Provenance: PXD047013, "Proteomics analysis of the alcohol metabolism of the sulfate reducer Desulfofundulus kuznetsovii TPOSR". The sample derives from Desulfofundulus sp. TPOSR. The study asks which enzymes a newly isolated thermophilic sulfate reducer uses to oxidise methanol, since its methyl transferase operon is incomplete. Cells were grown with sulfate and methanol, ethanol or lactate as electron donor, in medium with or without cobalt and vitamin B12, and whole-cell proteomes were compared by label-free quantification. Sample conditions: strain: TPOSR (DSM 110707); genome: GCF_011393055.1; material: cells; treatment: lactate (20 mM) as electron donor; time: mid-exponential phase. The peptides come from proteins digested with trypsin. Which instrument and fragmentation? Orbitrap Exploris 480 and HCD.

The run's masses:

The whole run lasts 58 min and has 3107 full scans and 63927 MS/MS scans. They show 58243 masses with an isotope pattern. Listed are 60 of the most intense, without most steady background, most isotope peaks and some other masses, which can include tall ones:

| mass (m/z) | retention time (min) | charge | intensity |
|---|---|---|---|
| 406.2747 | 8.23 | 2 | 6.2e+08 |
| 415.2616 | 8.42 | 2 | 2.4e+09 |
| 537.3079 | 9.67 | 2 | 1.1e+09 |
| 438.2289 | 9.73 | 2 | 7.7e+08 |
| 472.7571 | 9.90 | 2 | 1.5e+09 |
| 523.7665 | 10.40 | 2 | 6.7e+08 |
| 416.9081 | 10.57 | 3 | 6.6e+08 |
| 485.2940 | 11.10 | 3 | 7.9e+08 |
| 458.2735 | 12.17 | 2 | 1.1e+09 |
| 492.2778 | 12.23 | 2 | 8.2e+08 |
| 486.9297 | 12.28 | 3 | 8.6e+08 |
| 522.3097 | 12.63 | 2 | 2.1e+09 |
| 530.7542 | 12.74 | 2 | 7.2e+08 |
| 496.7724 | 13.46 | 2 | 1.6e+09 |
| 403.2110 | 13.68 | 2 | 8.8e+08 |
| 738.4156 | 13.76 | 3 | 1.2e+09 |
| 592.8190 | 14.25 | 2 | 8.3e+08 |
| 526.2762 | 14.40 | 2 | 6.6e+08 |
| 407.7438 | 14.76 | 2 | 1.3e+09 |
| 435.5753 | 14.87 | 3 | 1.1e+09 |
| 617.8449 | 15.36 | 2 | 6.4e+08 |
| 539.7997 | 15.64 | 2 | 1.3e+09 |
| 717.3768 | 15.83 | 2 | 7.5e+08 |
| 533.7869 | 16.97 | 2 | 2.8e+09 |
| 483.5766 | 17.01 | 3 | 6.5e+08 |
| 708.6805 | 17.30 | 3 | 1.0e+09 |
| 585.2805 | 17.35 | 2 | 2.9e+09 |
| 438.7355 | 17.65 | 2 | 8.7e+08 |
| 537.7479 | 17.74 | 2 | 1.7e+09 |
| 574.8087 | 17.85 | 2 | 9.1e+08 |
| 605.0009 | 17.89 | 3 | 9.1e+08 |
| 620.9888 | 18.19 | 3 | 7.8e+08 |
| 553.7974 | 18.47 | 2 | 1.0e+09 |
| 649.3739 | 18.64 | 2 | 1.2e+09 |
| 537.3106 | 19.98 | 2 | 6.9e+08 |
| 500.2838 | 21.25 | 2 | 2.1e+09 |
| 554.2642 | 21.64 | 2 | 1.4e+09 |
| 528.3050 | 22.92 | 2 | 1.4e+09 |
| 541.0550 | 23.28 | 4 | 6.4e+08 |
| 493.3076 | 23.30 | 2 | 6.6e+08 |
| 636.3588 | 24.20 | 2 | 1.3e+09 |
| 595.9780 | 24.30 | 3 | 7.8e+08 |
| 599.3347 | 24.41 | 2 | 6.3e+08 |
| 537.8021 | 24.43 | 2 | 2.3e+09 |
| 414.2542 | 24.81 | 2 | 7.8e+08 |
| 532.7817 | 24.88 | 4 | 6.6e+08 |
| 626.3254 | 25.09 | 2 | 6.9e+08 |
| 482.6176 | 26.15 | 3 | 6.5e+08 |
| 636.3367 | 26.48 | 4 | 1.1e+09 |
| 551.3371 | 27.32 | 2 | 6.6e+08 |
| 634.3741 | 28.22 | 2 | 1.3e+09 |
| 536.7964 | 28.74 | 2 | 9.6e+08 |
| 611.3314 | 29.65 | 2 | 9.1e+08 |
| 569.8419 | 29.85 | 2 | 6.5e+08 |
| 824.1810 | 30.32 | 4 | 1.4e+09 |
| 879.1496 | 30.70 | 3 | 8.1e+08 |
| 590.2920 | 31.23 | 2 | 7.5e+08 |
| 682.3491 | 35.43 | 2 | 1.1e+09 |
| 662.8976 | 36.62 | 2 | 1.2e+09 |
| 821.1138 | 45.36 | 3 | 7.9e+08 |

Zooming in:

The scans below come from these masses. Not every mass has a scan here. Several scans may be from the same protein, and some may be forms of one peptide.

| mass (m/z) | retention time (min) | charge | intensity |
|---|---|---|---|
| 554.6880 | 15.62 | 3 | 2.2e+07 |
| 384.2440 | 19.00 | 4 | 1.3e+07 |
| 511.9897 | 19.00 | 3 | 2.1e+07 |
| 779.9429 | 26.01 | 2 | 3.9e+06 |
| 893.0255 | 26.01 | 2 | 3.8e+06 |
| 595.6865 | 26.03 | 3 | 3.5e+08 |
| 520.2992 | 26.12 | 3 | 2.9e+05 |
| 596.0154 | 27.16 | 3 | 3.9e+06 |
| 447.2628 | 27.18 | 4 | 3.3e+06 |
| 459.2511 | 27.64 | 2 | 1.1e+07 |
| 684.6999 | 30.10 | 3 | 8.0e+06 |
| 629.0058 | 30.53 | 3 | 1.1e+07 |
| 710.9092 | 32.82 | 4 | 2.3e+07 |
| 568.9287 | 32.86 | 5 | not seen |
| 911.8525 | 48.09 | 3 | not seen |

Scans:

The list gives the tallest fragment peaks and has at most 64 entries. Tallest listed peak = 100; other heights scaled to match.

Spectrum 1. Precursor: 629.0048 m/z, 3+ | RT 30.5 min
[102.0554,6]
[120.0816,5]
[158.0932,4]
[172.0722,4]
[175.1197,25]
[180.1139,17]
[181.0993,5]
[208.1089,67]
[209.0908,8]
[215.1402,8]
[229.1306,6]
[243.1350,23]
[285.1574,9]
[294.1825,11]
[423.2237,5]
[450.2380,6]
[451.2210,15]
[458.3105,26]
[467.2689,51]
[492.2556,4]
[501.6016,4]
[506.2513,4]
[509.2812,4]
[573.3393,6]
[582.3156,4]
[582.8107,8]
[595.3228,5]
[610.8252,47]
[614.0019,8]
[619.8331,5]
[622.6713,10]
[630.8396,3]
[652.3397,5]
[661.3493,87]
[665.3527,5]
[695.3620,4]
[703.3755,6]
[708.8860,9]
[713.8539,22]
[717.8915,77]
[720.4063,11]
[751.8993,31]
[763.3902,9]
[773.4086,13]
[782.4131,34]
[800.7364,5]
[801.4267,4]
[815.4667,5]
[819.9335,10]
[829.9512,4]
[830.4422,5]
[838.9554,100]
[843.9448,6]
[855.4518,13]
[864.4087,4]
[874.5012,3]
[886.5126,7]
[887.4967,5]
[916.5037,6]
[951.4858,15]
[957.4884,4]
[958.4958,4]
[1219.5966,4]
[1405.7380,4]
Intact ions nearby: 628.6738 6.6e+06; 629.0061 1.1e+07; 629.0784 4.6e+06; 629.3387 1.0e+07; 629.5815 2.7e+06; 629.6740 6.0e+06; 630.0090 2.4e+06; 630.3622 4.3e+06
Best match: [Gln->pyro-Glu]-QPLELTGTEGRFDVLAR, probability 0.99
Explained peaks: [(102.0554, "imm(E)"), (120.0816, "imm(F)"), (158.0932, "y1-NH3"), (175.1197, "y1"), (181.0993, "a2"), (209.0908, "b2"), (215.1402, "internal LT"), (229.1306, "y2-NH3"), (243.1350, "internal LE"), (294.1825, "a3"), (423.2237, "a4"), (451.2210, "b4"), (458.3105, "y4"), (467.2689, "y8²⁺"), (573.3393, "y5"), (582.3156, "y10²⁺"), (610.8252, "y11²⁺"), (652.3397, "y12-H2O²⁺"), (661.3493, "y12²⁺"), (665.3527, "b6"), (703.3755, "y6-NH3"), (708.8860, "y13-H2O²⁺"), (717.8915, "y13²⁺"), (720.4063, "y6"), (773.4086, "y14-H2O²⁺"), (782.4131, "y14²⁺"), (829.9512, "y15-H2O²⁺"), (830.4422, "y15-NH3²⁺"), (838.9554, "y15²⁺"), (916.5037, "y8-NH3")]

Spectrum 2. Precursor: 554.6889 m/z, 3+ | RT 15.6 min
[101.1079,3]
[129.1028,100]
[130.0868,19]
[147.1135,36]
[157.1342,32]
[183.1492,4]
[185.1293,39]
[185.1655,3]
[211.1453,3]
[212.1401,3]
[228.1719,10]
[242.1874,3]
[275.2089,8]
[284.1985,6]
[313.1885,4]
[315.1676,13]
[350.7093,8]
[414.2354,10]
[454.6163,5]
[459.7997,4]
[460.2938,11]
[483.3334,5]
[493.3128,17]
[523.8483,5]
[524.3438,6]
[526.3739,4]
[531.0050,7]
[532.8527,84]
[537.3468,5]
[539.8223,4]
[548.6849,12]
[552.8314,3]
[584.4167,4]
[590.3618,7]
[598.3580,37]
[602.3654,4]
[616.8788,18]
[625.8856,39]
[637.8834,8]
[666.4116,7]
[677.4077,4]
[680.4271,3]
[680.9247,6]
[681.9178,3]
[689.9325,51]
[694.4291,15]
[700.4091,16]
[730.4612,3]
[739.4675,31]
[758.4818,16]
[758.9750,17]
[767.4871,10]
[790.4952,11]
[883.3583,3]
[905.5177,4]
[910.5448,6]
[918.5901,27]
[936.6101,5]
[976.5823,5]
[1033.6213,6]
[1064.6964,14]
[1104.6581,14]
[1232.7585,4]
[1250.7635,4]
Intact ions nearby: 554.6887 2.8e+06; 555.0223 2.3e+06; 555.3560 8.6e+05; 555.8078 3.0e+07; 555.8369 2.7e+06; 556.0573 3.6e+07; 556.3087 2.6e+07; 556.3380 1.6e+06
Best match: ALVKADPNLRPVLKK, probability 0.99
Explained peaks: [(101.1079, "imm(K)"), (129.1028, "y1-H2O"), (130.0868, "y1-NH3"), (147.1135, "y1"), (157.1342, "a2"), (185.1293, "b2"), (228.1719, "internal VK"), (242.1874, "internal LK"), (275.2089, "y2"), (284.1985, "b3"), (315.1676, "internal KAD"), (414.2354, "internal VKAD"), (460.2938, "y12³⁺"), (483.3334, "b5"), (493.3128, "y13³⁺"), (524.3438, "y9-NH3²⁺"), (531.0050, "y14³⁺"), (532.8527, "y9²⁺"), (539.8223, "b10²⁺"), (548.6849, "p-H2O³⁺"), (584.4167, "y5"), (590.3618, "y10²⁺"), (598.3580, "b6"), (616.8788, "y11-H2O²⁺"), (625.8856, "y11²⁺"), (637.8834, "b12²⁺"), (677.4077, "b7-H2O"), (680.9247, "y12-H2O²⁺"), (689.9325, "y12²⁺"), (694.4291, "b13²⁺"), (730.4612, "y13-H2O²⁺"), (739.4675, "y13²⁺"), (758.4818, "b14²⁺"), (905.5177, "b9-NH3"), (1064.6964, "y9"), (1232.7585, "y11-H2O"), (1250.7635, "y11")]

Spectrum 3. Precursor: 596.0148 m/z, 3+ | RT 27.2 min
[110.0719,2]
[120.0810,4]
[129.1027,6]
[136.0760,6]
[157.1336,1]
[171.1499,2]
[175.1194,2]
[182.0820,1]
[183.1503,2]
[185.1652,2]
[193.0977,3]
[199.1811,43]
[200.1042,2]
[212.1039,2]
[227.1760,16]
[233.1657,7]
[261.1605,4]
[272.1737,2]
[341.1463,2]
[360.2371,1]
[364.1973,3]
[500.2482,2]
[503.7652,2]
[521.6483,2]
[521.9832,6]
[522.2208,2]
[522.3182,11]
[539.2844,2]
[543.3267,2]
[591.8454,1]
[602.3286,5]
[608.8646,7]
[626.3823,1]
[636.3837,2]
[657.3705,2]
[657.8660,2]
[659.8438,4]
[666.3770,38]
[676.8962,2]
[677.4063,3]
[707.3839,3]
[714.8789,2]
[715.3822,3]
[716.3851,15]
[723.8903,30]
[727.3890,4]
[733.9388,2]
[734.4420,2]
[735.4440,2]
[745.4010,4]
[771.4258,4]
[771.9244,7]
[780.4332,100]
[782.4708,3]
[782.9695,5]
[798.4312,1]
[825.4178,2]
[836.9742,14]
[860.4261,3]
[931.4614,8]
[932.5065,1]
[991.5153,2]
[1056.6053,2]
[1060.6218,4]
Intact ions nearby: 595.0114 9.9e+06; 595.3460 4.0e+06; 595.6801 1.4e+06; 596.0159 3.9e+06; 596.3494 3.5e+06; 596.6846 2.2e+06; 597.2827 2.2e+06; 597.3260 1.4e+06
Best match: IIIN[Deamidated]DRPVEVYLGRK, probability 0.99
Explained peaks: [(129.1027, "y1-H2O"), (136.0760, "imm(Y)"), (199.1811, "a2"), (227.1760, "b2"), (360.2371, "y3"), (500.2482, "internal IN[Deamidated]DR"), (608.8646, "y10²⁺"), (636.3837, "y5"), (657.8660, "y11-NH3²⁺"), (666.3770, "y11²⁺"), (714.8789, "y12-H2O²⁺"), (715.3822, "y12-NH3²⁺"), (723.8903, "y12²⁺"), (771.4258, "y13-H2O²⁺"), (771.9244, "y13-NH3²⁺"), (780.4332, "y13²⁺"), (836.9742, "y14²⁺"), (1060.6218, "y9")]

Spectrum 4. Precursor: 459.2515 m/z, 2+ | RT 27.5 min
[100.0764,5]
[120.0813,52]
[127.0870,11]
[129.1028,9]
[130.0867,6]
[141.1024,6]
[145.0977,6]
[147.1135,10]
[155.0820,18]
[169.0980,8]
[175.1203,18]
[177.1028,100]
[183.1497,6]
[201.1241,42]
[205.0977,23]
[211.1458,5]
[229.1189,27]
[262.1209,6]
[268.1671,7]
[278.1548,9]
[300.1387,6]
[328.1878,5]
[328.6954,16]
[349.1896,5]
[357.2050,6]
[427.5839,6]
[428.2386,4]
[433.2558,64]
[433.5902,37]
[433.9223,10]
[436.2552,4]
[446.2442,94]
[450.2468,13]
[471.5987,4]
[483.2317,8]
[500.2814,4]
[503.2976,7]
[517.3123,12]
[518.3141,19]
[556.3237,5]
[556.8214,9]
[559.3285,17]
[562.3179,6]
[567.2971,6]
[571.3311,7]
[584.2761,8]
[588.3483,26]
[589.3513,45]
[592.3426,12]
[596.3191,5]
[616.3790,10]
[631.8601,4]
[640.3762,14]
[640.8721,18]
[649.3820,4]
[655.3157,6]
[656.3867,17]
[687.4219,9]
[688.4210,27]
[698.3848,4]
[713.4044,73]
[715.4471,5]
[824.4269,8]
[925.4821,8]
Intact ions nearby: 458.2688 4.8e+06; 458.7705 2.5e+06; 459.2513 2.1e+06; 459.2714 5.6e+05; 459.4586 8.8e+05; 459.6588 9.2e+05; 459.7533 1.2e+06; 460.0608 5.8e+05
Best match: GFGPLPAMK, probability 0.99
Explained peaks: [(120.0813, "imm(F)"), (127.0870, "internal GP-CO"), (129.1028, "y1-H2O"), (130.0867, "y1-NH3"), (141.1024, "internal PA-CO"), (147.1135, "y1"), (155.0820, "internal GP"), (169.0980, "internal PA"), (177.1028, "a2"), (183.1497, "internal PL-CO"), (205.0977, "b2"), (211.1458, "internal PL"), (262.1209, "b3"), (268.1671, "internal GPL"), (278.1548, "y2"), (300.1387, "internal PAM"), (328.6954, "y6²⁺"), (349.1896, "y3"), (357.2050, "y7²⁺"), (446.2442, "y4"), (450.2468, "p-H2O²⁺"), (559.3285, "y5"), (656.3867, "y6"), (713.4044, "y7")]
Another precursor seems to contribute: DLVAAALSR (2+, m/z 458.27): y1 175.1203, b2 229.1189, b3 328.1878, y5 517.3123, y6 588.3483, y7 687.4219

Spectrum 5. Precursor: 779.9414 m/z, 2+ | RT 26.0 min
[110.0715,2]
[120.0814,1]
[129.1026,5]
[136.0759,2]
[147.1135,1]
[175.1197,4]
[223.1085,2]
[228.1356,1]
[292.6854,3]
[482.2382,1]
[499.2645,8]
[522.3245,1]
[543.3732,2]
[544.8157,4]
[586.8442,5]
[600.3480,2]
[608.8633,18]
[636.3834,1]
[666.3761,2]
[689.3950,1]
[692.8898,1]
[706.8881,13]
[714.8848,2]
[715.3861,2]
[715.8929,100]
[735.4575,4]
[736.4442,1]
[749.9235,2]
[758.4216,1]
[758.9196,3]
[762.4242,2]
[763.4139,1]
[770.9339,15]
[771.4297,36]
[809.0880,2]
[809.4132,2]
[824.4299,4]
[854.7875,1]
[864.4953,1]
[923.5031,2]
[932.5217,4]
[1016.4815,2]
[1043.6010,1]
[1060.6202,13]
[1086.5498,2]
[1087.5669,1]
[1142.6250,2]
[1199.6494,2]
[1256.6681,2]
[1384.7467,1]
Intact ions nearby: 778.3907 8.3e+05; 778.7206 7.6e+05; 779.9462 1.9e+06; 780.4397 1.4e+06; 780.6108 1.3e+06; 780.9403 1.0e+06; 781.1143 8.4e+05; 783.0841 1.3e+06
Relative to scan 3, this peptide measures about 227.15 Da lighter. Recurring here: scan 3's y5, y9, y10²⁺ and y11²⁺.
Best match: INDRPVEVYLGRK, probability 0.99
Explained peaks: [(129.1026, "y1-H2O"), (136.0759, "imm(Y)"), (147.1135, "y1"), (228.1356, "b2"), (482.2382, "b4-NH3"), (499.2645, "b4"), (600.3480, "y10-NH3²⁺"), (608.8633, "y10²⁺"), (636.3834, "y5"), (666.3761, "y11²⁺"), (706.8881, "b12²⁺"), (714.8848, "y12-NH3²⁺"), (715.3861, "y12-NH3²⁺ isotope"), (735.4575, "y6"), (770.9339, "p-H2O²⁺"), (771.4297, "p-NH3²⁺"), (824.4299, "b7"), (864.4953, "y7"), (923.5031, "b8"), (1043.6010, "y9-NH3"), (1060.6202, "y9"), (1199.6494, "b10"), (1256.6681, "b11")]

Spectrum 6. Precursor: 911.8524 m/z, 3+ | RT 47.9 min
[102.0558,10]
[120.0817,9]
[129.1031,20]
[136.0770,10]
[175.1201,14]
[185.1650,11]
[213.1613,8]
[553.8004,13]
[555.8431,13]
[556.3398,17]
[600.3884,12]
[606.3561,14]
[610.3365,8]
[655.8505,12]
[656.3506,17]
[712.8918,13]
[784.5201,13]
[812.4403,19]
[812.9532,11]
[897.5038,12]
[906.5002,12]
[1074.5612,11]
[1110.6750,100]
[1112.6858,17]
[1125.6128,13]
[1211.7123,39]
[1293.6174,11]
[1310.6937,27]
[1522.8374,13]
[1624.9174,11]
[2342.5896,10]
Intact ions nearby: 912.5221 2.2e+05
Best match: GFPIRPVEVEGELVTPTGAAIVAALAR, probability 0.60
Explained peaks: [(102.0558, "imm(E)"), (120.0817, "imm(F)"), (175.1201, "y1"), (185.1650, "internal LV-CO"), (213.1613, "internal LV"), (553.8004, "b10-H2O²⁺"), (555.8431, "y12²⁺"), (556.3398, "y12²⁺ isotope"), (600.3884, "y6"), (606.3561, "y13²⁺"), (655.8505, "b12²⁺"), (656.3506, "b12²⁺ isotope"), (784.5201, "y8"), (812.4403, "b15²⁺"), (1110.6750, "y12"), (1211.7123, "y13"), (1310.6937, "b12"), (1522.8374, "b14")]

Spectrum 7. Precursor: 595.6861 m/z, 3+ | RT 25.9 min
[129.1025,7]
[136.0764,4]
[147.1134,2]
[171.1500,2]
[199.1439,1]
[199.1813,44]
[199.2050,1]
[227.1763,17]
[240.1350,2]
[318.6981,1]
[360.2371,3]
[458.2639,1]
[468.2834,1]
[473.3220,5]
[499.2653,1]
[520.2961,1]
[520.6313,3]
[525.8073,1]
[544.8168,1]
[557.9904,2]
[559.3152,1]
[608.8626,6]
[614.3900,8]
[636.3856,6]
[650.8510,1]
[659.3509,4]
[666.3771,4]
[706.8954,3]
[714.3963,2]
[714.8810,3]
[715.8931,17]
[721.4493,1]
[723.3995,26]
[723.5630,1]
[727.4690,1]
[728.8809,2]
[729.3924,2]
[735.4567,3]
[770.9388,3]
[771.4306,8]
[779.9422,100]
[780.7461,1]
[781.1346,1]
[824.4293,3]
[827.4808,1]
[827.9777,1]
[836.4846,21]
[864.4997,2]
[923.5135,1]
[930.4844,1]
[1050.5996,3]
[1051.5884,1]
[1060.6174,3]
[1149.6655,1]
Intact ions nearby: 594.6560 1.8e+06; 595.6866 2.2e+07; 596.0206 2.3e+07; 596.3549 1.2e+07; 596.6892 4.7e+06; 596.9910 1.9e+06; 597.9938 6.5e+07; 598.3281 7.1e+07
Compared with scan 3, the neutral mass is about 0.99 Da lighter. Shared peaks include that scan's b2, y3, y5, y9, y10²⁺ and y11²⁺. Shifted by that mass, divided by the ion's charge: scan 3's y12²⁺ to 723.3995, y13²⁺ to 779.9422, y14²⁺ to 836.4846.
Best match: IIINDRPVEVYLGRK, probability 0.99
Explained peaks: [(129.1025, "y1-H2O"), (136.0764, "imm(Y)"), (147.1134, "y1"), (199.1813, "a2"), (227.1763, "b2"), (318.6981, "y5²⁺"), (360.2371, "y3"), (473.3220, "y4"), (499.2653, "internal INDR"), (520.2961, "y13³⁺"), (525.8073, "b9²⁺"), (557.9904, "y14³⁺"), (608.8626, "y10²⁺"), (636.3856, "y5"), (666.3771, "y11²⁺"), (714.3963, "y12-H2O²⁺"), (714.8810, "y12-NH3²⁺"), (723.3995, "y12²⁺"), (735.4567, "y6"), (770.9388, "y13-H2O²⁺"), (771.4306, "y13-NH3²⁺"), (779.9422, "y13²⁺"), (827.4808, "y14-H2O²⁺"), (827.9777, "y14-NH3²⁺"), (836.4846, "y14²⁺"), (864.4997, "y7"), (1050.5996, "b9"), (1060.6174, "y9"), (1149.6655, "b10")]

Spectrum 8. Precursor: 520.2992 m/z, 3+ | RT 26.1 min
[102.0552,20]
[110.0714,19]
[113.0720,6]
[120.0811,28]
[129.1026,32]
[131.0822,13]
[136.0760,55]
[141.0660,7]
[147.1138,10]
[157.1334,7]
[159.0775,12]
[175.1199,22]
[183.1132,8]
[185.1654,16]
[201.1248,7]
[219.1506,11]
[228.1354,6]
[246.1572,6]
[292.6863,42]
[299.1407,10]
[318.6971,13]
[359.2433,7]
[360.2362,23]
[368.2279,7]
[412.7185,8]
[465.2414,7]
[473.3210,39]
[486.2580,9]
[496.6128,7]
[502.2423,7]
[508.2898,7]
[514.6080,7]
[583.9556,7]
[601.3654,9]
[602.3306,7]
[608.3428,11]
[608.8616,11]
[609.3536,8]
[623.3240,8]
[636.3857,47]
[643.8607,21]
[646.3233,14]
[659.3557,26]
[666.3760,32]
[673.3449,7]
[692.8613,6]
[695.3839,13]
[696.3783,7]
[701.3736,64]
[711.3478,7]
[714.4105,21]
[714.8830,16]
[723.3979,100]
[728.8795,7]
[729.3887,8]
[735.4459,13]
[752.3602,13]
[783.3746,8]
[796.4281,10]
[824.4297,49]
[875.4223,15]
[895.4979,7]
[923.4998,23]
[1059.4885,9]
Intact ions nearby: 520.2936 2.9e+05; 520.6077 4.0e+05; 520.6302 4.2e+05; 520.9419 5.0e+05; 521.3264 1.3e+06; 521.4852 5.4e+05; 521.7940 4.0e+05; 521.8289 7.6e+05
Same neutral mass as scan 5, at another charge and at about the same time. The peaks in common include scan 5's b2, b7, b8, y1, y5, y6, y10²⁺ and y11²⁺.
Best match: INDRPVEVYLGRK, probability 0.99
Explained peaks: [(102.0552, "imm(E)"), (129.1026, "y1-H2O"), (136.0760, "imm(Y)"), (147.1138, "y1"), (228.1354, "b2"), (318.6971, "y5²⁺"), (360.2362, "y3"), (368.2279, "y6²⁺"), (412.7185, "b7²⁺"), (473.3210, "y4"), (608.8616, "y10²⁺"), (636.3857, "y5"), (666.3760, "y11²⁺"), (695.3839, "b6"), (714.8830, "y12-NH3²⁺"), (723.3979, "y12²⁺"), (735.4459, "y6"), (796.4281, "a7"), (824.4297, "b7"), (895.4979, "a8"), (923.4998, "b8")]

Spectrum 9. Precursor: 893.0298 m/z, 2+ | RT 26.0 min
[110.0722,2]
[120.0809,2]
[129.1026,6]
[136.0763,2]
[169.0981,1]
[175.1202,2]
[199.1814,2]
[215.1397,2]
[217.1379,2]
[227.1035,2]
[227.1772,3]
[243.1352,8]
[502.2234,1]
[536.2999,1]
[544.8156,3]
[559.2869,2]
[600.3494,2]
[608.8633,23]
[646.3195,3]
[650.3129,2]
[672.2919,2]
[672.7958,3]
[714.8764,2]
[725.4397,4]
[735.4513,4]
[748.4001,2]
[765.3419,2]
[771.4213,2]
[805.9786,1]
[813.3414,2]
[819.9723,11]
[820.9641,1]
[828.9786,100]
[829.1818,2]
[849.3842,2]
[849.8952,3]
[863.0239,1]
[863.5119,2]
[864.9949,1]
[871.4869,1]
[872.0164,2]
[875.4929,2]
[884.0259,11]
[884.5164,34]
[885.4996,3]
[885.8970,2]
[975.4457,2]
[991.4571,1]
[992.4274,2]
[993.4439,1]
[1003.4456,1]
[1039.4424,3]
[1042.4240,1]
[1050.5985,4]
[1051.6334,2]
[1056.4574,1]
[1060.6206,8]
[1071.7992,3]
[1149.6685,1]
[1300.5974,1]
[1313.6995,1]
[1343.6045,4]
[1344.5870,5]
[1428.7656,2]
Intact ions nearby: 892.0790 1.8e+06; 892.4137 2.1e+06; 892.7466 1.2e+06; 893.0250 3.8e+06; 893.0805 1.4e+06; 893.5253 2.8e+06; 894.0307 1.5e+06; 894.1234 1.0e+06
The same neutral mass as scan 7, at another charge and at about the same time. The peaks in common include scan 7's b2, b9, b10, y6, y9 and y10²⁺.
Best match: IIINDRPVEVYLGRK, probability 0.90
Explained peaks: [(129.1026, "y1-H2O"), (136.0763, "imm(Y)"), (199.1814, "a2"), (227.1772, "b2"), (600.3494, "y10-NH3²⁺"), (608.8633, "y10²⁺"), (725.4397, "b6"), (735.4513, "y6"), (771.4213, "y13-NH3²⁺"), (819.9723, "b14²⁺"), (884.0259, "p-H2O²⁺"), (884.5164, "p-NH3²⁺"), (1050.5985, "b9"), (1060.6206, "y9"), (1149.6685, "b10"), (1428.7656, "y12-NH3")]

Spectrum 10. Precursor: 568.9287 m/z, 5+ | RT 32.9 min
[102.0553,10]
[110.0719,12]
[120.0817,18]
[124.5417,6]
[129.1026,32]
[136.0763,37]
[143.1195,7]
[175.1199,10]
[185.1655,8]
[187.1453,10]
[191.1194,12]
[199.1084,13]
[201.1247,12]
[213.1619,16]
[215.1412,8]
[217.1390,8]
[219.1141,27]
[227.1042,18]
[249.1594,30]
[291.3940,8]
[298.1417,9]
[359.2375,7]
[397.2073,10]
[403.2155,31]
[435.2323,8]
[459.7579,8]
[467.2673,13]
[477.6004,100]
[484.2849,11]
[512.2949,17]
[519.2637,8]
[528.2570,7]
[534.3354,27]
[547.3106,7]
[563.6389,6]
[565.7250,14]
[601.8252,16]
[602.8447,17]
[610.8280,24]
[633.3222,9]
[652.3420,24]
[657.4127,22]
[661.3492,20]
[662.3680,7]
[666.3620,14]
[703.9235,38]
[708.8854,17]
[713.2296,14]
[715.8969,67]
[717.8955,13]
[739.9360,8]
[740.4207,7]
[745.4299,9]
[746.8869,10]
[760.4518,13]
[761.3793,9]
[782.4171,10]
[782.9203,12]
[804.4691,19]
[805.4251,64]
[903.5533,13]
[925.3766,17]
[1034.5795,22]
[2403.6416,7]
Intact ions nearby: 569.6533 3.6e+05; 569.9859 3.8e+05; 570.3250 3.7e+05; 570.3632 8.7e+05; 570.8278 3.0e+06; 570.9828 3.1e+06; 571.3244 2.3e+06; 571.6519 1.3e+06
Relative to scan 1, this peptide measures about 955.61 Da heavier. Recurring here: that scan's y1, y8²⁺, y11²⁺, y12²⁺, y13²⁺ and y14²⁺.
Best match: KTLEVLVRQPLELTGTEGRFDVLAR, probability 0.90
Explained peaks: [(102.0553, "imm(E)"), (120.0817, "imm(F)"), (175.1199, "y1"), (359.2375, "y3"), (467.2673, "y8²⁺"), (534.3354, "b9²⁺"), (601.8252, "y11-H2O²⁺"), (610.8280, "y11²⁺"), (652.3420, "y12-H2O²⁺"), (661.3492, "y12²⁺"), (703.9235, "b12²⁺"), (708.8854, "y13-H2O²⁺"), (717.8955, "y13²⁺"), (760.4518, "b13²⁺"), (782.4171, "y14²⁺"), (782.9203, "y14²⁺ isotope")]

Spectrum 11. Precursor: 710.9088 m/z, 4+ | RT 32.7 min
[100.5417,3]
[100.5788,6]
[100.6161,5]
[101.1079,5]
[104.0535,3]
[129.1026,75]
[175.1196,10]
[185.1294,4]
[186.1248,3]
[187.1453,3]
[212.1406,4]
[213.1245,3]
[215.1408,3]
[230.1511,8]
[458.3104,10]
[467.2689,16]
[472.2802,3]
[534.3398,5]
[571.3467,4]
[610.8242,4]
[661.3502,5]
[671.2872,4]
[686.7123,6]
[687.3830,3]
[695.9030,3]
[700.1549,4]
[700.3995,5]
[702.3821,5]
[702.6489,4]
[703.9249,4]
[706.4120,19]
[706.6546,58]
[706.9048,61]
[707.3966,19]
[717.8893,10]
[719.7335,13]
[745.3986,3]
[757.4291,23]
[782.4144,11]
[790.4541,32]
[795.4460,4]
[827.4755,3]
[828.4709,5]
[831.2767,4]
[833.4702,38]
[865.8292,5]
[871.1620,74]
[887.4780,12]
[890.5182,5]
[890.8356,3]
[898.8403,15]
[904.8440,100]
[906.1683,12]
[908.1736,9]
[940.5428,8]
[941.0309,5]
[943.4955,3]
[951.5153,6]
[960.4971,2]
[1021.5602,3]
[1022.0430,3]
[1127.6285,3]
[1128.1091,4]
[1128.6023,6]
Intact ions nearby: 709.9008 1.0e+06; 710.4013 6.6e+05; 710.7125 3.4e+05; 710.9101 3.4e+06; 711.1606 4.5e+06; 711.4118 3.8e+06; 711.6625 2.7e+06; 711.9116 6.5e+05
The same neutral mass as scan 10, in a different charge state and at about the same time. Recurring here: scan 10's b9²⁺, b12²⁺, y1, y8²⁺, y11²⁺, y12²⁺, y13²⁺ and y14²⁺.
Best match: KTLEVLVRQPLELTGTEGRFDVLAR, probability 0.99
Explained peaks: [(101.1079, "a1"), (175.1196, "y1"), (185.1294, "internal LA"), (187.1453, "internal TL-CO"), (212.1406, "b2-H2O"), (213.1245, "b2-NH3"), (215.1408, "internal TL"), (230.1511, "b2"), (458.3104, "y4"), (467.2689, "y8²⁺"), (472.2802, "b4"), (534.3398, "b9²⁺"), (571.3467, "b5"), (610.8242, "y11²⁺"), (661.3502, "y12²⁺"), (686.7123, "y18³⁺"), (703.9249, "b12²⁺"), (706.4120, "p-H2O⁴⁺"), (706.6546, "p-NH3⁴⁺"), (706.9048, "p-NH3⁴⁺ isotope"), (717.8893, "y13²⁺"), (719.7335, "y19³⁺"), (757.4291, "y20³⁺"), (782.4144, "y14²⁺"), (790.4541, "y21³⁺"), (833.4702, "y22³⁺"), (865.8292, "b23³⁺"), (871.1620, "y23³⁺"), (887.4780, "y16²⁺"), (904.8440, "y24³⁺"), (951.5153, "y17²⁺")]

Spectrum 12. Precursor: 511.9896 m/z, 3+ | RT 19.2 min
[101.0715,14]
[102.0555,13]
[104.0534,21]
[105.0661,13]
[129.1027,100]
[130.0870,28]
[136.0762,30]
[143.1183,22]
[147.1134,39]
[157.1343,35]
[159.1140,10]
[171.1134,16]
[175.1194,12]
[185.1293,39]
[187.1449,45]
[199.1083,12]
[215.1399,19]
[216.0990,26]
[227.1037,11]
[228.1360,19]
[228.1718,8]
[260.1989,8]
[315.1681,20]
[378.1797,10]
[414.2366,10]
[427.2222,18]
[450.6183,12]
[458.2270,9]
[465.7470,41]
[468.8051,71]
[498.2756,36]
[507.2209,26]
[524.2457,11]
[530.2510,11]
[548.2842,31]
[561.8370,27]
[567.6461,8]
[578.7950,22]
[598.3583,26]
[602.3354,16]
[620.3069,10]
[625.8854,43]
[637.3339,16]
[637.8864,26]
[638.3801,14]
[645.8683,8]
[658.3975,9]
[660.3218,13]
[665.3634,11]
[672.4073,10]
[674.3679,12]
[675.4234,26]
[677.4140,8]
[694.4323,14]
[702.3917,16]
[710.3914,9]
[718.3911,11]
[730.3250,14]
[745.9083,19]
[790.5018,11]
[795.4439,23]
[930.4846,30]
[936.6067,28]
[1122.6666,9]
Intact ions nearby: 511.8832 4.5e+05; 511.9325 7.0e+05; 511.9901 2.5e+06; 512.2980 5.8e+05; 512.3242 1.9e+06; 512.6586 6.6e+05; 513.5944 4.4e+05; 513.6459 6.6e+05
Relative to scan 2, the neutral mass is about 128.10 Da lighter. The peaks in common include that scan's b2, b6, b12²⁺, b13²⁺ and y1. Moved by the same mass, divided by the ion's charge: that scan's y9 to 936.6067 (y8 here), y9²⁺ to 468.8051 (y8²⁺ here), y11 to 1122.6666 (y10 here), y11²⁺ to 561.8370 (y10²⁺ here), y12²⁺ to 625.8854 (y11²⁺ here).
Best match: ALVKADPNLRPVLK, probability 0.90
Explained peaks: [(129.1027, "y1-H2O"), (130.0870, "y1-NH3"), (147.1134, "y1"), (157.1343, "a2"), (185.1293, "b2"), (260.1989, "y2"), (315.1681, "internal KAD"), (414.2366, "internal VKAD"), (450.6183, "y12³⁺"), (468.8051, "y8²⁺"), (561.8370, "y10²⁺"), (598.3583, "b6"), (625.8854, "y11²⁺"), (637.8864, "b12²⁺"), (675.4234, "y12²⁺"), (677.4140, "internal PNLRPV"), (694.4323, "b13²⁺"), (936.6067, "y8"), (1122.6666, "y10")]

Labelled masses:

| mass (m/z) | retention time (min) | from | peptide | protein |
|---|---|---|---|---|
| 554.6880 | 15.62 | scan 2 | ALVKADPNLRPVLKK | rpsI |
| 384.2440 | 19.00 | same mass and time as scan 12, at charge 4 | ALVKADPNLRPVLK | rpsI |
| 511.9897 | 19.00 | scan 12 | ALVKADPNLRPVLK | rpsI |
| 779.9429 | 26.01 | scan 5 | INDRPVEVYLGRK | rpsI |
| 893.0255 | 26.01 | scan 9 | IIINDRPVEVYLGRK | rpsI |
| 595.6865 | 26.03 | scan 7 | IIINDRPVEVYLGRK | rpsI |
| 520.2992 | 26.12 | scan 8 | INDRPVEVYLGRK | rpsI |
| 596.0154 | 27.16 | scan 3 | IIIN[Deamidated]DRPVEVYLGRK | rpsI |
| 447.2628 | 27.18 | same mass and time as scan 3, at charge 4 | IIIN[Deamidated]DRPVEVYLGRK | rpsI |
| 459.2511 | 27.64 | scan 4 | GFGPLPAMK | larC |
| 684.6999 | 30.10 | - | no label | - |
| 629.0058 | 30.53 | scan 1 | [Gln->pyro-Glu]-QPLELTGTEGRFDVLAR | rpsI |
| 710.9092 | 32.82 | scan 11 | KTLEVLVRQPLELTGTEGRFDVLAR | rpsI |
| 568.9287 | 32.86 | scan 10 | KTLEVLVRQPLELTGTEGRFDVLAR | rpsI |
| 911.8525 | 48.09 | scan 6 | GFPIRPVEVEGELVTPTGAAIVAALAR (uncertain) | a variant or close relative of larC, if the peptide is right |

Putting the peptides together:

- Scans 1, 2, 3, 5, 7, 8, 9, 10, 11 and 12: 6 peptides of Small ribosomal subunit protein uS9 (rpsI, A0A1M6GB14, Desulfofundulus thermosubterraneus). These scans cover residues 28-66 and 86-100 of its 130 residues.